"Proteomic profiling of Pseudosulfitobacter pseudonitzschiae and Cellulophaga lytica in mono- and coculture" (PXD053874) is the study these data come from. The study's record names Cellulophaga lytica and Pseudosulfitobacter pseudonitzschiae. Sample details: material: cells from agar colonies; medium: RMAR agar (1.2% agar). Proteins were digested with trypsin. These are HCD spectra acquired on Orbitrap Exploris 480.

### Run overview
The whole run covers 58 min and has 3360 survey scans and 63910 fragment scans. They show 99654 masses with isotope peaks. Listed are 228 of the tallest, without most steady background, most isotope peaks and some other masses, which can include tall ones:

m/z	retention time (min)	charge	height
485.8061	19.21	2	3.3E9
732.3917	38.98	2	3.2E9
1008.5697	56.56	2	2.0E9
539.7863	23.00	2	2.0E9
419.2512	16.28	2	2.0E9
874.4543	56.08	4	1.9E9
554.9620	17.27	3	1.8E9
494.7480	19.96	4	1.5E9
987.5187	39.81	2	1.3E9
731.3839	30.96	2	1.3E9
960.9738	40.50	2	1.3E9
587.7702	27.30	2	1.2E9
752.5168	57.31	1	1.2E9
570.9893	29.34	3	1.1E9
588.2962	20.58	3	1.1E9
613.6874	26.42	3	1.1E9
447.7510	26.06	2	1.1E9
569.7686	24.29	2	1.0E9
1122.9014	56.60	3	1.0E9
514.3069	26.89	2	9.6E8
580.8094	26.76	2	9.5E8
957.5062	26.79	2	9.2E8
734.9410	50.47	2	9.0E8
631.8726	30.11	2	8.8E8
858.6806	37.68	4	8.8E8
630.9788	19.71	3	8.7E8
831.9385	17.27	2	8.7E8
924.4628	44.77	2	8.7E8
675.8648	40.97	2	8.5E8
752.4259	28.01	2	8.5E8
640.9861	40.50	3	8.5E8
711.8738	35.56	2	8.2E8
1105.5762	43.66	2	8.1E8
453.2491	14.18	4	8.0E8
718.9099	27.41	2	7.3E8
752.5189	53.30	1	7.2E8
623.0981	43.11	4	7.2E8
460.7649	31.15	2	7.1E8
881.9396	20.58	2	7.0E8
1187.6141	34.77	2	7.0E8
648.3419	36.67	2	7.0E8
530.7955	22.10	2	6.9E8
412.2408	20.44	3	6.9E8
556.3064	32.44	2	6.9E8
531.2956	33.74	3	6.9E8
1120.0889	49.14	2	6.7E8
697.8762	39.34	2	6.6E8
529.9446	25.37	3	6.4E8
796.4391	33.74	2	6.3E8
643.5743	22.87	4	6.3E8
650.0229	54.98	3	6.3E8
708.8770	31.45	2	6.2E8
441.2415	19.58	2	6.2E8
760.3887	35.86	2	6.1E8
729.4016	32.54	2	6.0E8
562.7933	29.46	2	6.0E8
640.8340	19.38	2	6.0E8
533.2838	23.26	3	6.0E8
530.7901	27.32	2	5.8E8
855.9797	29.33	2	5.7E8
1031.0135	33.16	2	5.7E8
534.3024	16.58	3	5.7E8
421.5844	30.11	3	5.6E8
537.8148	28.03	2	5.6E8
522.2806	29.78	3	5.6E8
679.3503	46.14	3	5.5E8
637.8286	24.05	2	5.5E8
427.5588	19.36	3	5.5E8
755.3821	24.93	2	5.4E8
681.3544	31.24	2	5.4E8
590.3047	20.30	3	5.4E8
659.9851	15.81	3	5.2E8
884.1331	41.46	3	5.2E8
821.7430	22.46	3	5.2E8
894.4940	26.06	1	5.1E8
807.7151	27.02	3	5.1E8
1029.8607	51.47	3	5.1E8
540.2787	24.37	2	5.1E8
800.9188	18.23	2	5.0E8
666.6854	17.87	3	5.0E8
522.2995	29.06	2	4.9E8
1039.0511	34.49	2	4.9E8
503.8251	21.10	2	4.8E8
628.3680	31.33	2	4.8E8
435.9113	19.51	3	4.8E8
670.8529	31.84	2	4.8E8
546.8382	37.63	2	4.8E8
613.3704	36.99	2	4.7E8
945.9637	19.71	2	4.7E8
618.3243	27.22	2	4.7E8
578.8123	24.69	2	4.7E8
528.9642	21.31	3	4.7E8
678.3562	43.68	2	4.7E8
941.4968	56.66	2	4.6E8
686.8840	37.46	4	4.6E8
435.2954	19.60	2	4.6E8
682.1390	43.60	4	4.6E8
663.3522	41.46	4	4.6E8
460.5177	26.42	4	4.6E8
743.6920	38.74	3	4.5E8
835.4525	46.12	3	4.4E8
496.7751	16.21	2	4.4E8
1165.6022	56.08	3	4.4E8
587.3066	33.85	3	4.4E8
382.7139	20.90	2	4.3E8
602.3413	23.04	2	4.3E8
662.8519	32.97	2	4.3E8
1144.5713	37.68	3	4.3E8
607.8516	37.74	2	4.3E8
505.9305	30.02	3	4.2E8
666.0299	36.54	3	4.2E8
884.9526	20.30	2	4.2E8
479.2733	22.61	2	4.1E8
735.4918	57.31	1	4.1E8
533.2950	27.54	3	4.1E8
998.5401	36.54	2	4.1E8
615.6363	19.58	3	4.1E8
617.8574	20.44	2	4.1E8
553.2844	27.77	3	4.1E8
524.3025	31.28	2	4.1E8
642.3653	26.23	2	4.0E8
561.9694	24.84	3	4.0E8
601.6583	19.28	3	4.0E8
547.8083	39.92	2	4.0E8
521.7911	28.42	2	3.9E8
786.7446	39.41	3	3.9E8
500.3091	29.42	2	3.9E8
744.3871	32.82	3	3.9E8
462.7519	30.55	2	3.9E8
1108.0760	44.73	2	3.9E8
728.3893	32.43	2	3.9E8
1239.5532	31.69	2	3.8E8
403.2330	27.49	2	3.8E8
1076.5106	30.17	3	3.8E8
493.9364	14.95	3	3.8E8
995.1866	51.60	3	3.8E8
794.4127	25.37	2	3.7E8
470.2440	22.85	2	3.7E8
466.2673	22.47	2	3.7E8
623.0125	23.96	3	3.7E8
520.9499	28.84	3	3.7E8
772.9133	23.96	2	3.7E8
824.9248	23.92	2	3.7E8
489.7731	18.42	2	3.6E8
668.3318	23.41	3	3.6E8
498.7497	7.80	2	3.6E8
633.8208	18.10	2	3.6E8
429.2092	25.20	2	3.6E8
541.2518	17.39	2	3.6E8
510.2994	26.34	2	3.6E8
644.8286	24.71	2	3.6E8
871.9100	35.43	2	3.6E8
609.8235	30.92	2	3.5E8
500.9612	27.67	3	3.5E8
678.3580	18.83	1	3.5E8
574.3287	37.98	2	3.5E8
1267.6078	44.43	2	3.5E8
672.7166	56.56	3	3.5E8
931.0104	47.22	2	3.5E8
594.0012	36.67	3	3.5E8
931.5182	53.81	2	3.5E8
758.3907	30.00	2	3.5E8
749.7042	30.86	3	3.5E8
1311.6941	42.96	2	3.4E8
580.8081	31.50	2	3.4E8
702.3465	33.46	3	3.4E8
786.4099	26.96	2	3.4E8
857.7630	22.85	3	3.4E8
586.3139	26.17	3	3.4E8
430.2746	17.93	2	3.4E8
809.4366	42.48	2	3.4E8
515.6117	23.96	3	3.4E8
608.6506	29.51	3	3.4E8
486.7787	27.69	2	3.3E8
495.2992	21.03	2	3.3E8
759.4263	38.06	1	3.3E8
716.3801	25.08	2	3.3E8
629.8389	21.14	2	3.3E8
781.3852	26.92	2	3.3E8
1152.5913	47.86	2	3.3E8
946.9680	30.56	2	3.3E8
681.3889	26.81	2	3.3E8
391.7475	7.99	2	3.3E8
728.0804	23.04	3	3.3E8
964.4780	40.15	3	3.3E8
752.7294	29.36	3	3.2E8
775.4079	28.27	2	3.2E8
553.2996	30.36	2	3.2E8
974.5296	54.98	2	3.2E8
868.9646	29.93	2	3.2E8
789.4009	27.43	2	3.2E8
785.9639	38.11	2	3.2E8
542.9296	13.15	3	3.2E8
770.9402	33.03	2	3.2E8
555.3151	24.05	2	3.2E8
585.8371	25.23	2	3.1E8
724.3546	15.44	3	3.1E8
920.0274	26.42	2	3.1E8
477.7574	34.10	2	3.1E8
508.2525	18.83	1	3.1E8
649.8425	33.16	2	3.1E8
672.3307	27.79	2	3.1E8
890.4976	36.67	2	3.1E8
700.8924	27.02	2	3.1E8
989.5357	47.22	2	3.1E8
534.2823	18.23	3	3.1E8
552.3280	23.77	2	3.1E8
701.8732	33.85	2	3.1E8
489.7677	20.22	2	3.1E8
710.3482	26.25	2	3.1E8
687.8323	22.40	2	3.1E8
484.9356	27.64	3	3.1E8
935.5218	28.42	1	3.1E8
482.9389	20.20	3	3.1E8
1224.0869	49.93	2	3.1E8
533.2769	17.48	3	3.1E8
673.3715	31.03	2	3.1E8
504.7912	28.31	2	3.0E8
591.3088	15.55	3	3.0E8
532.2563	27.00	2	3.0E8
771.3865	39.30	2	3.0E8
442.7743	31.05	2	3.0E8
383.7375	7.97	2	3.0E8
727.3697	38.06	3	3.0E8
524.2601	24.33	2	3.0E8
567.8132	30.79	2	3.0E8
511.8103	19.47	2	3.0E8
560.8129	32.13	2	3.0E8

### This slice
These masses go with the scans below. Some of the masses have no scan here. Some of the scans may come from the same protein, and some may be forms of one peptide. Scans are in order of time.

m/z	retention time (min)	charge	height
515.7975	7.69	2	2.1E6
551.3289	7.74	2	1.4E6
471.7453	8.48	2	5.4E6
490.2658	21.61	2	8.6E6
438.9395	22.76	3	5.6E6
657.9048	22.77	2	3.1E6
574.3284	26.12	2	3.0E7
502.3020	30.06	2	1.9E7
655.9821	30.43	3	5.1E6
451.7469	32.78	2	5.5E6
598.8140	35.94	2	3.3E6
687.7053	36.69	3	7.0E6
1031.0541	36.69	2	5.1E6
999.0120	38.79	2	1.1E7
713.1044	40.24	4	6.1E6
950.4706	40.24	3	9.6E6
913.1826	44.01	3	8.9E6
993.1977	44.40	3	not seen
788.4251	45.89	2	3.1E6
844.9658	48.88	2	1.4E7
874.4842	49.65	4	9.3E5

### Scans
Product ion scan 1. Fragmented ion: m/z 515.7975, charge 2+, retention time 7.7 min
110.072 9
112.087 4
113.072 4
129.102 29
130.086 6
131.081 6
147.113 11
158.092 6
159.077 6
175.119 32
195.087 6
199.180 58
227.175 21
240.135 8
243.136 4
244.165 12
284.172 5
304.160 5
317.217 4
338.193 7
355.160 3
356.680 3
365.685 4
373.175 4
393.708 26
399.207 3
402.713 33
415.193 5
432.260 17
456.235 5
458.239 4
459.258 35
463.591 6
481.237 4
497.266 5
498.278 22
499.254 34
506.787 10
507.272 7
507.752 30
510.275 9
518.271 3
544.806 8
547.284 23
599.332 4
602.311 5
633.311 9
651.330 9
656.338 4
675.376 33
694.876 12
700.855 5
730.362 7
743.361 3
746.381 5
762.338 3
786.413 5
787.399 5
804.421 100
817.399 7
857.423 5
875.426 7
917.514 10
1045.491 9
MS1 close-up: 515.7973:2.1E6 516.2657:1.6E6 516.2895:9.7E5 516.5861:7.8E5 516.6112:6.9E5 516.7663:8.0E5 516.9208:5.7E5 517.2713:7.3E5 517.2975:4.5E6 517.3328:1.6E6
Top candidate: LIEKDKER
Chance of being right: 99%
What each peak is: 112.09 = immonium R-NH3, 158.09 = y_1-NH3+, 175.12 = y_1+, 199.18 = a_2+, 227.18 = b_2+, 304.16 = y_2+, 338.19 = y_5++, 393.71 = y_6-H2O++, 402.71 = y_6++, 432.26 = y_3+, 459.26 = y_7++, 506.79 = prec-H2O++, 547.28 = y_4+, 599.33 = b_5+, 675.38 = y_5+, 786.41 = y_6-H2O+, 787.40 = y_6-NH3+, 804.42 = y_6+, 917.51 = y_7+
Probably mixed in: TGNTKPMSPPHDHK (3+, m/z 516.25): 147.11 = y_1+, 159.08 = b_2+, 284.17 = y_2+, 633.31 = y_5+, 730.36 = y_6+, 817.40 = y_7+, 1045.49 = y_9+

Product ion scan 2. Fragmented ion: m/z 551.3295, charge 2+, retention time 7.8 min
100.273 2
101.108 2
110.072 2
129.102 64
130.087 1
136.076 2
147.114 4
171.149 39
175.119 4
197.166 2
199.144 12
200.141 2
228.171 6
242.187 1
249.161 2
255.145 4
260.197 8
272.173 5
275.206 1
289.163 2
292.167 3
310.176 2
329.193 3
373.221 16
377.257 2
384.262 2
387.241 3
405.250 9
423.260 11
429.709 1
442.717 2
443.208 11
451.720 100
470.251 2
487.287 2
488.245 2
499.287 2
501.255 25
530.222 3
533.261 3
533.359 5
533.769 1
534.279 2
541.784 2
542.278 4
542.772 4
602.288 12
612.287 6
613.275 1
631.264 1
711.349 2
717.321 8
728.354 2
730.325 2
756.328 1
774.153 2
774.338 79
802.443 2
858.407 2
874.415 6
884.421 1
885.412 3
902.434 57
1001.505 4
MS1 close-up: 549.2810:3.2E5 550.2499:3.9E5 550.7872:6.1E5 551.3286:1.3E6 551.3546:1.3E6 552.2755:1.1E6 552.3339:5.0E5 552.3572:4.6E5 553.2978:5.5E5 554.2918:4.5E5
Top candidate: unknown
Part of the spectrum fits: VVKGDNDTPR (2+, m/z 550.79): 175.12 = y_1+, 199.14 = b_2+, 272.17 = y_2+, 373.22 = y_3+, 384.26 = b_4+, 488.25 = y_4+, 499.29 = b_5+, 602.29 = y_5+, 717.32 = y_6+, 728.35 = b_7+, 774.34 = y_7+, 902.43 = y_8+, 1001.51 = y_9+

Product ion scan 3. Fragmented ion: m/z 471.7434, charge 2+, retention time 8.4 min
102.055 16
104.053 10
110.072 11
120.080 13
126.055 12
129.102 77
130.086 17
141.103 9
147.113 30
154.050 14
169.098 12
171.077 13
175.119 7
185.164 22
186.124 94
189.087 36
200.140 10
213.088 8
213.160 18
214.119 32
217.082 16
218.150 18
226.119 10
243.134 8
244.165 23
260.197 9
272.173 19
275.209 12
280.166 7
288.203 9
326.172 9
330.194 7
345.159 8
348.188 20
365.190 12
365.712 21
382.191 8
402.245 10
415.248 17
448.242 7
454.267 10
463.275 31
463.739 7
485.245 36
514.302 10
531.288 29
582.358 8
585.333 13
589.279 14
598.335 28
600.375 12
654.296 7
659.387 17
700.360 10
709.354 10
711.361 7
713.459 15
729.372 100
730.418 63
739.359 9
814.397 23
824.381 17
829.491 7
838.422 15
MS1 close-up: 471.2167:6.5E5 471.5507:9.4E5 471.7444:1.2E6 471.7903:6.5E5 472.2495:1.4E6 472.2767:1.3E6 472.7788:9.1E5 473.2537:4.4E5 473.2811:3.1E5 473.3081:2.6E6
Top candidate: NVMIHGGSK
Chance of being right: 90%
What each peak is: 104.05 = immonium M, 110.07 = immonium H, 129.10 = y_1-H2O+, 130.09 = y_1-NH3+, 147.11 = y_1+, 186.12 = a_2+, 214.12 = b_2+, 345.16 = b_3+, 348.19 = y_4+, 365.19 = y_7++, 382.19 = int MIH, 485.25 = y_5+, 598.34 = y_6+, 711.36 = y_7-H2O+, 729.37 = y_7+

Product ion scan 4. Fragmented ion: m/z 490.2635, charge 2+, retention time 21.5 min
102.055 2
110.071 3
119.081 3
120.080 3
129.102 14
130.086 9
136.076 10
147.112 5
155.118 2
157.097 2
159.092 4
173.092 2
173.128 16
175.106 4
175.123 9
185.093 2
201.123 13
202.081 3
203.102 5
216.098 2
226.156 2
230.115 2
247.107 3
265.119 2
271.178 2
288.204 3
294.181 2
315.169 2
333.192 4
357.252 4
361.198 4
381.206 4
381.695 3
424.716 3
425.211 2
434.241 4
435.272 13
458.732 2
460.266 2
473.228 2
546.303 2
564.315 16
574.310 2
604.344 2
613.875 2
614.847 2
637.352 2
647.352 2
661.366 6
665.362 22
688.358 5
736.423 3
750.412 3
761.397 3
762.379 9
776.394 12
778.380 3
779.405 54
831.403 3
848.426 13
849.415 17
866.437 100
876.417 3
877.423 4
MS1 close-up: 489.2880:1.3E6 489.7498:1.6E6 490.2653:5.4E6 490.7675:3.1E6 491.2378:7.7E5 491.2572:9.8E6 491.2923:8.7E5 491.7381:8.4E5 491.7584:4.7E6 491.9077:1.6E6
Top candidate: ISNTEFIR
Chance of being right: 99%
What each peak is: 102.06 = immonium E, 120.08 = immonium F, 173.13 = a_2+, 201.12 = b_2+, 202.08 = int SN, 216.10 = int NT, 271.18 = y_2-NH3+, 288.20 = y_2+, 315.17 = b_3+, 381.70 = y_6-NH3++, 424.72 = y_7-H2O++, 425.21 = y_7-NH3++, 435.27 = y_3+, 546.30 = y_4-H2O+, 564.32 = y_4+, 647.35 = y_5-H2O+, 665.36 = y_5+, 761.40 = y_6-H2O+, 762.38 = y_6-NH3+, 779.41 = y_6+, 848.43 = y_7-H2O+, 849.42 = y_7-NH3+, 866.44 = y_7+

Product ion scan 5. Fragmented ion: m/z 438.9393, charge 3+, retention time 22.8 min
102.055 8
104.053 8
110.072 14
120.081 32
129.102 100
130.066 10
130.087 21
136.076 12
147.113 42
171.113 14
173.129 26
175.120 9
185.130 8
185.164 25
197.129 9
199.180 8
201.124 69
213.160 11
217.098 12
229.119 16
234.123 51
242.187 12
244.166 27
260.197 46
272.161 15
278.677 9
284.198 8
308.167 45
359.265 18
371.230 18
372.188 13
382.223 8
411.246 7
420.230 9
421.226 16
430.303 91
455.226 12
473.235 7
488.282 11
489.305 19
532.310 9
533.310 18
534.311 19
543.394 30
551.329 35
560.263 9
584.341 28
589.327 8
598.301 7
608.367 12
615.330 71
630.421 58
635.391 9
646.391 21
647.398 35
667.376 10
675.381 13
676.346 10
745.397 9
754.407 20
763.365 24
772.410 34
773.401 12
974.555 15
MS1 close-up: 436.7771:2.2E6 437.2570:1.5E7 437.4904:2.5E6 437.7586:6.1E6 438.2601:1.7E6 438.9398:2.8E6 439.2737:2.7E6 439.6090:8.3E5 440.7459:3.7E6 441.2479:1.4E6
Top candidate: VLKGDATSIAVLK
Chance of being right: 99%
What each peak is: 129.10 = y_1-H2O+, 130.09 = y_1-NH3+, 147.11 = y_1+, 185.16 = a_2+, 213.16 = b_2+, 242.19 = y_2-H2O+, 260.20 = y_2+, 272.16 = int SIA, 284.20 = int IAV, 359.27 = y_3+, 371.23 = int SIAV, 372.19 = int KGDA, 430.30 = y_4+, 543.39 = y_5+, 584.34 = b_6+, 608.37 = y_12++, 630.42 = y_6+, 667.38 = b_7-H2O+, 754.41 = b_8-H2O+, 974.56 = y_10+

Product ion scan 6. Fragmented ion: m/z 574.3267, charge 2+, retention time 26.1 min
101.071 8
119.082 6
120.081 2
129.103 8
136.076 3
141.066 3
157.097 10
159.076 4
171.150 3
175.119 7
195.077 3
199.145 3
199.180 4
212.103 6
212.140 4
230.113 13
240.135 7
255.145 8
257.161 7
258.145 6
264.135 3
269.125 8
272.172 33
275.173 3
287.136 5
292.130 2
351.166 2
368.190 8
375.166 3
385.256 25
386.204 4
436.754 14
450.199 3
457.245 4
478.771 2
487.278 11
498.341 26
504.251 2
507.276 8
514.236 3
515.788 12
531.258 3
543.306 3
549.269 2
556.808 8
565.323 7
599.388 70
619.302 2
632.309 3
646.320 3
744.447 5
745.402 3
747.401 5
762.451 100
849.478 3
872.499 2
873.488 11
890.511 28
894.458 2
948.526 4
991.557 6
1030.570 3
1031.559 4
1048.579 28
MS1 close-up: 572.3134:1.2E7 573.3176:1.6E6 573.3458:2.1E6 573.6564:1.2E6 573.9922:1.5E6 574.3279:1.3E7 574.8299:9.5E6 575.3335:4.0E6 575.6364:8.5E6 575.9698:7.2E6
Top candidate: VGTQYTIIPR
Chance of being right: 99%
What each peak is: 101.07 = immonium Q, 129.10 = a_2+, 136.08 = immonium Y, 141.07 = int GT-H2O, 157.10 = b_2+, 159.08 = int GT, 175.12 = y_1+, 212.10 = int TQ-H2O, 230.11 = int TQ, 240.14 = b_3-H2O+, 255.15 = y_2-NH3+, 258.15 = b_3+, 264.14 = int QY-CO, 269.13 = int GTQ-H2O, 272.17 = y_2+, 287.14 = int GTQ, 292.13 = int QY, 368.19 = b_4-H2O+, 385.26 = y_3+, 386.20 = b_4+, 436.75 = y_7-H2O++, 450.20 = int GTQY, 487.28 = y_8-H2O++, 498.34 = y_4+, 515.79 = y_9-H2O++, 531.26 = b_5-H2O+, 549.27 = b_5+, 565.32 = prec-H2O++, 599.39 = y_5+, 632.31 = b_6-H2O+, 744.45 = y_6-H2O+, 762.45 = y_6+, 872.50 = y_7-H2O+, 873.49 = y_7-NH3+, 890.51 = y_7+, 991.56 = y_8+, 1030.57 = y_9-H2O+, 1031.56 = y_9-NH3+, 1048.58 = y_9+

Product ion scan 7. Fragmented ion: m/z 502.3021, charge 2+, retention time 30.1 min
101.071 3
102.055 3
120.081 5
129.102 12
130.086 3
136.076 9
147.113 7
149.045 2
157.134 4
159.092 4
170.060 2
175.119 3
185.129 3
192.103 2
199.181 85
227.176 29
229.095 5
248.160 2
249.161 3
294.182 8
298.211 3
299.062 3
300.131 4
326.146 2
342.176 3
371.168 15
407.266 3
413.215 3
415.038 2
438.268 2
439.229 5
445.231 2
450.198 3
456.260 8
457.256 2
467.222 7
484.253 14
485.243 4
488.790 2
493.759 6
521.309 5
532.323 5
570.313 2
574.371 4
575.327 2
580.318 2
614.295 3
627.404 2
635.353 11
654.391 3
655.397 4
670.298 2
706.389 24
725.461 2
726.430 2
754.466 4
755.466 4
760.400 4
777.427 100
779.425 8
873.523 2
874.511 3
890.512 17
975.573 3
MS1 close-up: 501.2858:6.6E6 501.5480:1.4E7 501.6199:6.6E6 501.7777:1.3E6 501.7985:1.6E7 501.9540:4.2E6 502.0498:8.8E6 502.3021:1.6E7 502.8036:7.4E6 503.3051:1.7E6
Top candidate: LLAANNIFK
Chance of being right: 99%
What each peak is: 120.08 = immonium F, 129.10 = y_1-H2O+, 130.09 = y_1-NH3+, 147.11 = y_1+, 157.13 = int LA-CO, 185.13 = int LA, 199.18 = a_2+, 227.18 = b_2+, 229.10 = int NN, 294.18 = y_2+, 298.21 = b_3+, 300.13 = int ANN, 342.18 = int NNI, 371.17 = int AANN, 407.27 = y_3+, 413.22 = int ANNI, 521.31 = y_4+, 635.35 = y_5+, 706.39 = y_6+, 760.40 = y_7-NH3+, 777.43 = y_7+, 890.51 = y_8+

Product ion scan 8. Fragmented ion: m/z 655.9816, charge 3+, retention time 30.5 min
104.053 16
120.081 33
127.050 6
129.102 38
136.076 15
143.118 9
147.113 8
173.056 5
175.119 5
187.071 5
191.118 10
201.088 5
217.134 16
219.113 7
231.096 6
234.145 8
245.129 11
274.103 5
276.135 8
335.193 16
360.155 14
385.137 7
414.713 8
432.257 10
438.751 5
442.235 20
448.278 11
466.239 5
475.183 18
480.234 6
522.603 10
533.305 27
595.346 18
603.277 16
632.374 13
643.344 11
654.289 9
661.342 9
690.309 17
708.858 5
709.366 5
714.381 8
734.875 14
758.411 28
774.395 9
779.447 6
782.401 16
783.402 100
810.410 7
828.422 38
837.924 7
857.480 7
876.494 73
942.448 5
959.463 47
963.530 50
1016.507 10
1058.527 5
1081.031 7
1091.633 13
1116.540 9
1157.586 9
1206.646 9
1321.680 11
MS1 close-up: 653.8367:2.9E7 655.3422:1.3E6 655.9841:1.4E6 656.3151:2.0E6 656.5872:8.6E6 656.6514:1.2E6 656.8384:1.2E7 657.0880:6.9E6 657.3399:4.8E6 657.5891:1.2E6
Top candidate: GDTEFMKGDQVYFITSK
Chance of being right: 99%
What each peak is: 104.05 = immonium M, 120.08 = immonium F, 129.10 = y_1-H2O+, 136.08 = immonium Y, 147.11 = y_1+, 173.06 = b_2+, 234.15 = y_2+, 274.10 = b_3+, 335.19 = y_3+, 385.14 = b_4-H2O+, 448.28 = y_4+, 595.35 = y_5+, 643.34 = y_11++, 708.86 = y_12++, 709.37 = y_12++ iso1, 758.41 = y_6+, 782.40 = y_13++, 857.48 = y_7+, 1157.59 = y_10+
Probably mixed in: ADITANKNMVPFDDKSPFVTSGIR (4+, m/z 656.59): 175.12 = y_1+, 187.07 = b_2+, 432.26 = y_4+, 533.31 = y_5+, 632.37 = y_6+, 714.38 = b_7+, 779.45 = y_7+, 828.42 = b_8+, 876.49 = y_8+, 959.46 = b_9+, 963.53 = y_9+, 1058.53 = b_10+, 1206.65 = y_11+, 1321.68 = y_12+

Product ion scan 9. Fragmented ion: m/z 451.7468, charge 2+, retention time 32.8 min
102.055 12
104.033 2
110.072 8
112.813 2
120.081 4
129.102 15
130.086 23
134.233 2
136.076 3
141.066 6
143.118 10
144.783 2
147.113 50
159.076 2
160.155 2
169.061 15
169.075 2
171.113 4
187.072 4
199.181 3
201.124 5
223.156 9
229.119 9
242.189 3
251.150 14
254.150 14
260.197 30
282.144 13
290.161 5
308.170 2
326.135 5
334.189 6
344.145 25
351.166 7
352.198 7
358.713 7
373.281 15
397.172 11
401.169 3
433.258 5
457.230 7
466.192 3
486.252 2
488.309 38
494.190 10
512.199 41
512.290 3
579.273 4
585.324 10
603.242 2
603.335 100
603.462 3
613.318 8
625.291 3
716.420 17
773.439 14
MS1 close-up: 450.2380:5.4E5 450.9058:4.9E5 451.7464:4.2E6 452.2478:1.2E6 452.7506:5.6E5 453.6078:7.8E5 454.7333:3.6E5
Top candidate: EGLDDLLK
Chance of being right: 99%
What each peak is: 102.06 = a_1+, 129.10 = y_1-H2O+, 130.09 = y_1-NH3+, 143.12 = int GL-CO, 147.11 = y_1+, 159.08 = a_2+, 169.06 = b_2-H2O+, 171.11 = int GL, 187.07 = b_2+, 201.12 = int LD-CO, 229.12 = int LD, 242.19 = y_2-H2O+, 260.20 = y_2+, 282.14 = b_3-H2O+, 344.15 = int LDD, 358.71 = y_6++, 373.28 = y_3+, 397.17 = b_4-H2O+, 401.17 = int GLDD, 457.23 = int LDDL, 488.31 = y_4+, 512.20 = b_5-H2O+, 585.32 = y_5-H2O+, 603.34 = y_5+, 716.42 = y_6+, 773.44 = y_7+

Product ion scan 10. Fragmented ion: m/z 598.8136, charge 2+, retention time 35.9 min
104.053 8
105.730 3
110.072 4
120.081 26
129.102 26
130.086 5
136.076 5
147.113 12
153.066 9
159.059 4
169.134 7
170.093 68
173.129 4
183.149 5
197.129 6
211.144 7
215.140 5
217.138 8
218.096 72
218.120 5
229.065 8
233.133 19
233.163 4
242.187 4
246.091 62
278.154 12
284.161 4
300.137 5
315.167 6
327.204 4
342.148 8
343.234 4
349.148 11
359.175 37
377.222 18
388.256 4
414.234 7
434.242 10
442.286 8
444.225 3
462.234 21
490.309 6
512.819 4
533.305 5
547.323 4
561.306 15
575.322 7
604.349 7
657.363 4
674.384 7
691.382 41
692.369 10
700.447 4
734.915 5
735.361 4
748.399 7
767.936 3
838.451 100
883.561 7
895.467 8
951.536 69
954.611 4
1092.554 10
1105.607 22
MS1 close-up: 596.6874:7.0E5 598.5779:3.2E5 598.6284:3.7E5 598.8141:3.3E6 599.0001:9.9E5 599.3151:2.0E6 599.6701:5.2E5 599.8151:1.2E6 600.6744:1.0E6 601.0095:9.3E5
Top candidate: NMIFSNIVMK
Chance of being right: 99%
What each peak is: 104.05 = immonium M, 120.08 = immonium F, 129.10 = y_1-H2O+, 130.09 = y_1-NH3+, 147.11 = y_1+, 218.10 = a_2+, 229.07 = b_2-NH3+, 246.09 = b_2+, 278.15 = y_2+, 315.17 = int SNI, 327.20 = int NIV, 342.15 = b_3-NH3+, 359.18 = b_3+, 377.22 = y_3+, 414.23 = int SNIV, 462.23 = int IFSN, 490.31 = y_4+, 604.35 = y_5+, 691.38 = y_6+, 838.45 = y_7+, 951.54 = y_8+

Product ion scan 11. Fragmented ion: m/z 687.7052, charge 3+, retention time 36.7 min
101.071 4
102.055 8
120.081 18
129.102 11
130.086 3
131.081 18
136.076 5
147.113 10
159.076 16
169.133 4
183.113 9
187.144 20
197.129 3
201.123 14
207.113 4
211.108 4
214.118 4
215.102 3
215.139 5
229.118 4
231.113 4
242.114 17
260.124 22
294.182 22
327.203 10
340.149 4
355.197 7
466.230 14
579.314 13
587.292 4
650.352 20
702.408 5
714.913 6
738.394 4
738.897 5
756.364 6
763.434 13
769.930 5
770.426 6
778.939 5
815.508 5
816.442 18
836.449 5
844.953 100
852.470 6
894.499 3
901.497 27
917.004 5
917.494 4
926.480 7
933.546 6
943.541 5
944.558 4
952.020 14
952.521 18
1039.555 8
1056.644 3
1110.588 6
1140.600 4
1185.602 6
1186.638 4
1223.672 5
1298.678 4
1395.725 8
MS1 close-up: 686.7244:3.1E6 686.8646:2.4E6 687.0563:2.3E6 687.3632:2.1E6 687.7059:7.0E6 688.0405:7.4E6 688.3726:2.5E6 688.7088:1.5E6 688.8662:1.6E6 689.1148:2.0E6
Top candidate: SATIGGVVRDGDGIIALGDFK
Chance of being right: 99%
What each peak is: 120.08 = immonium F, 129.10 = y_1-H2O+, 130.09 = y_1-NH3+, 131.08 = a_2+, 147.11 = y_1+, 159.08 = b_2+, 187.14 = int TI-CO, 197.13 = int TI-H2O, 214.12 = int GGV, 215.14 = int TI, 242.11 = b_3-H2O+, 260.12 = b_3+, 294.18 = y_2+, 327.20 = int IGGV, 355.20 = b_4-H2O+, 466.23 = y_4+, 579.31 = y_5+, 650.35 = y_6+, 738.39 = y_14++, 738.90 = y_14++ iso1, 763.43 = y_7+, 816.44 = y_16++, 844.95 = y_17++, 901.50 = y_18++, 933.55 = y_9+, 952.02 = y_19++, 952.52 = y_19++ iso1, 1298.68 = b_14+

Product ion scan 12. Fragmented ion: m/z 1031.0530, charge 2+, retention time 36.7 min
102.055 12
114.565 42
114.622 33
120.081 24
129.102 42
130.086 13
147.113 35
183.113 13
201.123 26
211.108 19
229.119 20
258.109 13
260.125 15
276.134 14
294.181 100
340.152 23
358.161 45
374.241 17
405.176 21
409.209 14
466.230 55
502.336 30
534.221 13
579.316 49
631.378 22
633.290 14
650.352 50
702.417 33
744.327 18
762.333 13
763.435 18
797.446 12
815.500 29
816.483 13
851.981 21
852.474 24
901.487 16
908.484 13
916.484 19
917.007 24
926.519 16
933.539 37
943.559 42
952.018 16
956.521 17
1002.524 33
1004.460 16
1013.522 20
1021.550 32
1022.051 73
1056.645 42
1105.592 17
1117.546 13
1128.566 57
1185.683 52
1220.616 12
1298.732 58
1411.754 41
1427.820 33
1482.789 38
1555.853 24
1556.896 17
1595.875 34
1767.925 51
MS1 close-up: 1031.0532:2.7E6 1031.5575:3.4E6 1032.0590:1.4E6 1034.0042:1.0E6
Same neutral mass as scan 11, at another charge and at about the same time. The peaks in common include scan 11's y_2+, y_4+, y_5+, y_6+, y_7+, y_9+, y_18++ and y_19++.
Top candidate: SATIGGVVRDGDGIIALGDFK
Chance of being right: 99%
What each peak is: 120.08 = immonium F, 129.10 = y_1-H2O+, 130.09 = y_1-NH3+, 147.11 = y_1+, 260.13 = b_3+, 294.18 = y_2+, 409.21 = y_3+, 466.23 = y_4+, 579.32 = y_5+, 650.35 = y_6+, 763.44 = y_7+, 901.49 = y_18++, 933.54 = y_9+, 952.02 = y_19++, 956.52 = b_10+, 1022.05 = prec-H2O++, 1105.59 = y_11+, 1128.57 = b_12+, 1220.62 = y_12+, 1411.75 = b_15+, 1482.79 = b_16+, 1595.88 = b_17+, 1767.93 = b_19+
Probably mixed in: EVEFQELEIQLAEKNIK (2+, m/z 1030.55): 229.12 = b_2+, 358.16 = b_3+, 374.24 = y_3+, 502.34 = y_4+, 631.38 = y_5+, 633.29 = b_5+, 702.42 = y_6+, 762.33 = b_6+, 815.50 = y_7+, 943.56 = y_8+, 1004.46 = b_8+, 1056.65 = y_9+, 1117.55 = b_9+, 1185.68 = y_10+, 1427.82 = y_12+

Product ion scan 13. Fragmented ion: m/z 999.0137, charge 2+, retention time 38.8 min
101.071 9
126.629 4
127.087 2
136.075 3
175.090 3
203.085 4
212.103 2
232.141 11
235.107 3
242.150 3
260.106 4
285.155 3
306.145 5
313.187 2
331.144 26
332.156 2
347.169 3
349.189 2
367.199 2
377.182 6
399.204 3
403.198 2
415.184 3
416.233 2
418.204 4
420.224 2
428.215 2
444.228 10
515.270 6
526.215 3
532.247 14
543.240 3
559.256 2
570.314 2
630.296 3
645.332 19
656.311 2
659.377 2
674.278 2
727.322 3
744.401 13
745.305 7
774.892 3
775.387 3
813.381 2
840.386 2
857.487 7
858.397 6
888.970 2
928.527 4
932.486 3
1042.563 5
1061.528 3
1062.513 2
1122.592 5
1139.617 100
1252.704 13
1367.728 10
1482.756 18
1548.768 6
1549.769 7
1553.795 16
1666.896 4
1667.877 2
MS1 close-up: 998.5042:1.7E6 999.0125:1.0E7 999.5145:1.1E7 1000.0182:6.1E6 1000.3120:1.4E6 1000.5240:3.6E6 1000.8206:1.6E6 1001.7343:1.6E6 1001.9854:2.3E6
Top candidate: AMQLADDLPNALVINADGR
Chance of being right: 99%
What each peak is: 101.07 = immonium Q, 175.09 = a_2+, 203.09 = b_2+, 212.10 = int PN, 232.14 = y_2+, 242.15 = int QL, 260.11 = int MQ, 313.19 = int QLA, 331.14 = b_3+, 347.17 = y_3+, 415.18 = int LADD, 416.23 = a_4+, 418.20 = y_4+, 428.22 = int QLAD, 444.23 = b_4+, 515.27 = b_5+, 532.25 = y_5+, 570.31 = y_11++, 630.30 = b_6+, 645.33 = y_6+, 744.40 = y_7+, 840.39 = b_8-H2O+, 857.49 = y_8+, 858.40 = b_8+, 888.97 = y_17-H2O++, 928.53 = y_9+, 1042.56 = y_10+, 1122.59 = y_11-NH3+, 1139.62 = y_11+, 1252.70 = y_12+, 1367.73 = y_13+, 1482.76 = y_14+, 1553.80 = y_15+

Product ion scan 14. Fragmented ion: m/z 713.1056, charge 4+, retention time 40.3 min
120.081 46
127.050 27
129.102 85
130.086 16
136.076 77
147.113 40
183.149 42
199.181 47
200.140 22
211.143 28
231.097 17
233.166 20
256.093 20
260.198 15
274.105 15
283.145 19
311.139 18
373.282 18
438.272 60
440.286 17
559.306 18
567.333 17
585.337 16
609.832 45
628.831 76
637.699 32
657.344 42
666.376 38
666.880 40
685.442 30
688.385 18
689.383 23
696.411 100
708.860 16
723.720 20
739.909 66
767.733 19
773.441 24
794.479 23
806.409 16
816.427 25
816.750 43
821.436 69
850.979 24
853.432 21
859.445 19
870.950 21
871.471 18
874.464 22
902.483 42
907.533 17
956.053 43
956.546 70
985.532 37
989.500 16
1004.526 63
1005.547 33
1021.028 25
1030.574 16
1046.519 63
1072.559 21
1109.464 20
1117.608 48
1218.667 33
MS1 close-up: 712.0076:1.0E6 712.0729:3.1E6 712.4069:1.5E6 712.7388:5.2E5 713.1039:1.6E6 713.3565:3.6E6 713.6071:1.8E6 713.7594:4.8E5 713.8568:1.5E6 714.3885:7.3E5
Relative to scan 8, the neutral mass is about 883.47 Da heavier. Shared peaks include that scan's b_3+ and y_1+. Shifted by that mass: scan 8's y_2+ to 1117.61 (y_10+ here), y_3+ to 1218.67 (y_11+ here).
Top candidate: GDTEFMKGDQVYFITSKEGLDDLLK
Chance of being right: 99%
What each peak is: 120.08 = immonium F, 129.10 = y_1-H2O+, 130.09 = y_1-NH3+, 136.08 = immonium Y, 147.11 = y_1+, 256.09 = b_3-H2O+, 260.20 = y_2+, 274.11 = b_3+, 373.28 = y_3+, 559.31 = y_10++, 609.83 = y_11++, 666.38 = y_12++, 666.88 = y_12++ iso1, 723.72 = y_19+++, 739.91 = y_13++, 773.44 = y_7+, 816.43 = y_21+++, 821.44 = y_14++, 859.45 = y_22+++, 902.48 = y_8+, 1021.03 = y_18++, 1030.57 = y_9+, 1109.46 = b_10+, 1117.61 = y_10+, 1218.67 = y_11+
Probably mixed in: LGPIGDWGLEIEK (2+, m/z 713.88): 438.27 = b_5+, 688.39 = y_6+, 874.46 = y_7+, 989.50 = y_8+, 1046.52 = y_9+

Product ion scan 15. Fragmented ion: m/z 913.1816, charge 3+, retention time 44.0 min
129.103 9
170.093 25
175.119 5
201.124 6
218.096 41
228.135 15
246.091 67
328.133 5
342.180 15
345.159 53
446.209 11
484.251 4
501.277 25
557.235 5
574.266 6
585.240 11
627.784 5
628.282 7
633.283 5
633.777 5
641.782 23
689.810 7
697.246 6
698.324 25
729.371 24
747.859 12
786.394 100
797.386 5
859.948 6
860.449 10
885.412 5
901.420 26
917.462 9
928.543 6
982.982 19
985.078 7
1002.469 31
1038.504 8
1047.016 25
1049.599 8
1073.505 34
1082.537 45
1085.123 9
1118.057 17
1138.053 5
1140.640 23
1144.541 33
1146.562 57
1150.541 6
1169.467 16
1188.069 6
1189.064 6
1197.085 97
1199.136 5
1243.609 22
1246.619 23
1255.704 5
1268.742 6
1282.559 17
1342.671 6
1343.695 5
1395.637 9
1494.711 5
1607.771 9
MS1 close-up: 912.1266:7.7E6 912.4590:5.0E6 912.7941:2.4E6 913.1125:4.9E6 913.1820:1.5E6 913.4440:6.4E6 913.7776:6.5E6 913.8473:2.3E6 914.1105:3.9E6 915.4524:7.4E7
Top candidate: LNNLNAEILEFVVKPNSAVNGQIIK
Chance of being right: 90%
What each peak is: 129.10 = y_1-H2O+, 228.14 = b_2+, 342.18 = b_3+, 928.54 = y_17++, 985.08 = y_18++, 1049.60 = y_19++, 1085.12 = y_20++, 1140.64 = y_11+, 1255.70 = y_23++, 1268.74 = y_12+

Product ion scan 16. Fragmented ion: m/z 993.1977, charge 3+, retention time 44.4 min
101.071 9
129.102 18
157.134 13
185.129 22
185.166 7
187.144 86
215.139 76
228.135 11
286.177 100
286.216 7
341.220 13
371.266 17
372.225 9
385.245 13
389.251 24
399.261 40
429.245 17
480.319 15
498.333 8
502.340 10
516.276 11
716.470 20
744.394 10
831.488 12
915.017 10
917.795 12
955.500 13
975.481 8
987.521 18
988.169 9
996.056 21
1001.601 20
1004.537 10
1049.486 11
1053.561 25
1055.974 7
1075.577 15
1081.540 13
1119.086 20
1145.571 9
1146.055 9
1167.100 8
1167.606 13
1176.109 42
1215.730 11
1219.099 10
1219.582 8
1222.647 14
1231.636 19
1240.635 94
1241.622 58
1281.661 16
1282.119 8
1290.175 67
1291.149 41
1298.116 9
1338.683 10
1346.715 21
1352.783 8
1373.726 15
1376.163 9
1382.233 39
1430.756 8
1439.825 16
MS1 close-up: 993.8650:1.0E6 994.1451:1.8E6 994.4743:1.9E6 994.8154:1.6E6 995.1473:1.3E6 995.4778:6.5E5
Top candidate: TIALVENMDYFQLSHTIGIDTLINKK
Chance of being right: 99%
What each peak is: 101.07 = immonium Q, 129.10 = y_1-H2O+, 157.13 = int IA-CO, 185.13 = int IA, 187.14 = a_2+, 215.14 = b_2+, 228.14 = int IN, 286.18 = b_3+, 341.22 = int LIN, 371.27 = a_4+, 372.23 = y_3-NH3+, 385.25 = int TIGI, 389.25 = y_3+, 399.26 = b_4+, 480.32 = b_5-H2O+, 498.33 = b_5+, 502.34 = y_4+, 716.47 = y_6+, 831.49 = y_7+, 987.52 = prec-NH3+++, 996.06 = y_17++, 1001.60 = y_9+, 1053.56 = y_18++, 1119.09 = y_19++, 1167.10 = y_20-H2O++, 1167.61 = y_20-NH3++, 1176.11 = y_20++, 1215.73 = y_11+, 1231.64 = y_21-H2O++, 1240.64 = y_21++, 1281.66 = y_22-NH3++, 1290.18 = y_22++, 1346.72 = y_23++, 1352.78 = y_12+, 1373.73 = y_24-NH3++, 1382.23 = y_24++, 1439.83 = y_13+
Probably mixed in: VAEDANYFAFLDISPNAK (2+, m/z 992.99): 429.25 = y_4+, 516.28 = y_5+, 744.39 = y_7+, 1004.54 = y_9+, 1075.58 = y_10+, 1222.65 = y_11+

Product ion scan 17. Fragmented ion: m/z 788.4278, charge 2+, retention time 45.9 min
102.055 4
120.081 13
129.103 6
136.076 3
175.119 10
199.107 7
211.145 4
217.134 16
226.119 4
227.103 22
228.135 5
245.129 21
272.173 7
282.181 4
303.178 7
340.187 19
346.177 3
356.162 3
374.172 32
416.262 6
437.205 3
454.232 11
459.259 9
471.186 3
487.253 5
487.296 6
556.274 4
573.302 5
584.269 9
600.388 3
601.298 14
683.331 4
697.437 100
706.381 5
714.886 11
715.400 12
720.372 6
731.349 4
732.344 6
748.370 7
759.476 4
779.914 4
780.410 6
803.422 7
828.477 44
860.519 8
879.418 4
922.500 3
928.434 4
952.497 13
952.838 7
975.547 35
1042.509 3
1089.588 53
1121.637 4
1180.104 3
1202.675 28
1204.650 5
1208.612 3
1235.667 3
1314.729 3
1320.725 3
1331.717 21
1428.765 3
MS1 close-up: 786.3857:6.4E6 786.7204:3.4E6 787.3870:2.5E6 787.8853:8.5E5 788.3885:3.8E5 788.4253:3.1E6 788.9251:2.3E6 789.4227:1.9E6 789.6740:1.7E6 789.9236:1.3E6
Top candidate: FPELNFMPIAIQR
Chance of being right: 90%
What each peak is: 102.06 = immonium E, 120.08 = immonium F, 175.12 = y_1+, 199.11 = int PE-CO, 211.15 = int PI, 217.13 = a_2+, 227.10 = int PE, 228.14 = int LN, 245.13 = b_2+, 282.18 = int PIA, 303.18 = y_2+, 340.19 = int PEL, 346.18 = a_3+, 356.16 = b_3-H2O+, 374.17 = b_3+, 416.26 = y_3+, 454.23 = int PELN, 459.26 = a_4+, 487.25 = b_4+, 487.30 = y_4+, 573.30 = a_5+, 584.27 = b_5-NH3+, 600.39 = y_5+, 601.30 = b_5+, 697.44 = y_6+, 706.38 = y_12-NH3++, 714.89 = y_12++, 720.37 = a_6+, 732.34 = int PELNFM, 748.37 = b_6+, 779.91 = prec-NH3++, 780.41 = prec-NH3++ iso1, 828.48 = y_7+, 975.55 = y_8+, 1089.59 = y_9+, 1202.68 = y_10+, 1331.72 = y_11+, 1428.77 = y_12+

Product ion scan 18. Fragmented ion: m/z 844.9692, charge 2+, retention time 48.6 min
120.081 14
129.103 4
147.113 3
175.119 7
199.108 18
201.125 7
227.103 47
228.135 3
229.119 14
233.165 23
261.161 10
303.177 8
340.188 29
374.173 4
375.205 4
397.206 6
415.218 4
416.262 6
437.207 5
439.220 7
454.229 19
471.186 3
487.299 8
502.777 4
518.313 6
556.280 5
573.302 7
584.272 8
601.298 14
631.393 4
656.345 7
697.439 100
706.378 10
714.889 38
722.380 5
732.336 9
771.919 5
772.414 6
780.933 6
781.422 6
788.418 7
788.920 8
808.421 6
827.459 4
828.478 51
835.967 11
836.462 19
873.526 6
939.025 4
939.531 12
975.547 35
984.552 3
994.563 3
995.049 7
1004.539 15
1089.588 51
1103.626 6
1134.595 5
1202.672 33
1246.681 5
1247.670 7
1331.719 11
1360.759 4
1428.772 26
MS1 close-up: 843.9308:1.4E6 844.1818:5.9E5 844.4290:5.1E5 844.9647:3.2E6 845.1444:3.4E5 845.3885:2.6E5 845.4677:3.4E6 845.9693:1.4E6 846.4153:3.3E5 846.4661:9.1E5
Compared with scan 17, the neutral mass is about 113.08 Da heavier. Recurring here: scan 17's y_6+, y_7+, y_8+, y_9+, y_10+, y_11+, y_12+ and y_12++.
Top candidate: IFPELNFMPIAIQR
Chance of being right: 99%
What each peak is: 120.08 = immonium F, 175.12 = y_1+, 199.11 = int PE-CO, 227.10 = int PE, 228.14 = int LN, 233.17 = a_2+, 261.16 = b_2+, 303.18 = y_2+, 340.19 = int PEL, 374.17 = int FPE, 375.21 = int LNF, 416.26 = y_3+, 454.23 = int PELN, 487.30 = y_4+, 601.30 = int PELNF, 697.44 = y_6+, 706.38 = y_12-NH3++, 714.89 = y_12++, 732.34 = int PELNFM, 788.42 = y_13++, 788.92 = y_13++ iso1, 828.48 = y_7+, 835.97 = prec-H2O++, 836.46 = prec-H2O++ iso1, 975.55 = y_8+, 1089.59 = y_9+, 1202.67 = y_10+, 1331.72 = y_11+, 1428.77 = y_12+

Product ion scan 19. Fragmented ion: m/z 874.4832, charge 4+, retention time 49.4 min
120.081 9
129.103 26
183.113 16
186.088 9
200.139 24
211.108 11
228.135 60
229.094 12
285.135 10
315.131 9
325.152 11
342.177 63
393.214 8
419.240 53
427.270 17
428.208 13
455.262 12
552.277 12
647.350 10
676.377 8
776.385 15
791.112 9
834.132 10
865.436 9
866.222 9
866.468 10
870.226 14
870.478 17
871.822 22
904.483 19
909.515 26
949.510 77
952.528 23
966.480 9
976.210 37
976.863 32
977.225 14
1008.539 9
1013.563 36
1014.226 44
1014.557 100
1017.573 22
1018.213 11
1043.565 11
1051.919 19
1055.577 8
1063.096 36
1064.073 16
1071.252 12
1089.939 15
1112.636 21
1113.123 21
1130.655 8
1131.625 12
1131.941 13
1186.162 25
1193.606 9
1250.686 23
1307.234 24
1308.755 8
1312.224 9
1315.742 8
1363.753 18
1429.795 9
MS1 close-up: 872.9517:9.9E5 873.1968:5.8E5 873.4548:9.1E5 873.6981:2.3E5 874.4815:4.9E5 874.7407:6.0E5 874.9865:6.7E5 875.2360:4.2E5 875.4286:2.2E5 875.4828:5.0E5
Against scan 15, this peptide measures about 757.38 Da heavier. Recurring here: that scan's b_2+ and b_3+. Moved by the same mass, divided by the ion's charge: scan 15's y_17++ to 1307.23 (y_23++ here), y_18++ to 1363.75 (y_24++ here).
Top candidate: LNNLNAEILEFVVKPNSAVNGQIIKELDFPR
Chance of being right: 99%
What each peak is: 120.08 = immonium F, 186.09 = int NA, 200.14 = a_2+, 211.11 = b_2-NH3+, 228.14 = b_2+, 229.09 = int NN, 315.13 = int NAE, 325.15 = b_3-NH3+, 342.18 = b_3+, 419.24 = y_3+, 427.27 = a_4+, 455.26 = b_4+, 552.28 = b_5-NH3+, 647.35 = y_5+, 776.39 = y_6+, 791.11 = y_21+++, 834.13 = y_22+++, 865.44 = b_8-NH3+, 870.23 = prec-NH3++++, 870.48 = prec-NH3++++ iso1, 871.82 = y_23+++, 904.48 = y_7+, 909.52 = y_24+++, 949.51 = y_17++, 952.53 = y_25+++, 976.21 = y_26+++, 1013.56 = y_18++, 1014.23 = y_27+++, 1014.56 = y_27+++ iso1, 1017.57 = y_8+, 1051.92 = y_28+++, 1063.10 = y_19++, 1089.94 = y_29+++, 1112.64 = y_20++, 1130.66 = y_9+, 1186.16 = y_21++, 1250.69 = y_22++, 1307.23 = y_23++, 1315.74 = y_11+, 1363.75 = y_24++, 1429.80 = y_12+

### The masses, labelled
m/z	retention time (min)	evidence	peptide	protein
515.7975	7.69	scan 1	LIEKDKER	Trk system potassium uptake protein TrkA (F0RB78)
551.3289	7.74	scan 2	unknown	-
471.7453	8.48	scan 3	NVMIHGGSK	Trk system potassium uptake protein TrkA (F0RB78)
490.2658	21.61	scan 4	ISNTEFIR	Trk system potassium uptake protein TrkA (F0RB78)
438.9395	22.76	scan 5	VLKGDATSIAVLK	Trk system potassium uptake protein TrkA (F0RB78)
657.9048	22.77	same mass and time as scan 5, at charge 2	VLKGDATSIAVLK	Trk system potassium uptake protein TrkA (F0RB78)
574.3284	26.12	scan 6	VGTQYTIIPR	Trk system potassium uptake protein TrkA (F0RB78)
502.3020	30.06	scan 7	LLAANNIFK	Trk system potassium uptake protein TrkA (F0RB78)
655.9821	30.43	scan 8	GDTEFMKGDQVYFITSK	Trk system potassium uptake protein TrkA (F0RB78)
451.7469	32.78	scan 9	EGLDDLLK	Trk system potassium uptake protein TrkA (F0RB78)
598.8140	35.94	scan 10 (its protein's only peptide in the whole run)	NMIFSNIVMK	Glycoside hydrolase family 28 (F0R9E7) (rests on one peptide)
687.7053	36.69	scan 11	SATIGGVVRDGDGIIALGDFK	Trk system potassium uptake protein TrkA (F0RB78)
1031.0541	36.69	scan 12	SATIGGVVRDGDGIIALGDFK	Trk system potassium uptake protein TrkA (F0RB78)
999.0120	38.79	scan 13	AMQLADDLPNALVINADGR	Trk system potassium uptake protein TrkA (F0RB78)
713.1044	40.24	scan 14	GDTEFMKGDQVYFITSKEGLDDLLK	Trk system potassium uptake protein TrkA (F0RB78)
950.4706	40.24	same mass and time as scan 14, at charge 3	GDTEFMKGDQVYFITSKEGLDDLLK	Trk system potassium uptake protein TrkA (F0RB78)
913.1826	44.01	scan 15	LNNLNAEILEFVVKPNSAVNGQIIK	Trk system potassium uptake protein TrkA (F0RB78)
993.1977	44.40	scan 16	TIALVENMDYFQLSHTIGIDTLINKK	Trk system potassium uptake protein TrkA (F0RB78)
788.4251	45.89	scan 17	FPELNFMPIAIQR	Trk system potassium uptake protein TrkA (F0RB78)
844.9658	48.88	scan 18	IFPELNFMPIAIQR	Trk system potassium uptake protein TrkA (F0RB78)
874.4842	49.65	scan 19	LNNLNAEILEFVVKPNSAVNGQIIKELDFPR	Trk system potassium uptake protein TrkA (F0RB78)

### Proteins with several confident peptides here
- Scans 1, 3, 4, 5, 6, 7, 8, 9, 11, 12, 13, 14, 15, 16, 17, 18 and 19: 16 peptides of Trk system potassium uptake protein TrkA (Celly_0645, F0RB78). These scans cover residues 47-59, 98-105, 175-223, 234-242, 260-286, 327-361 and 374-425 of its 449 residues.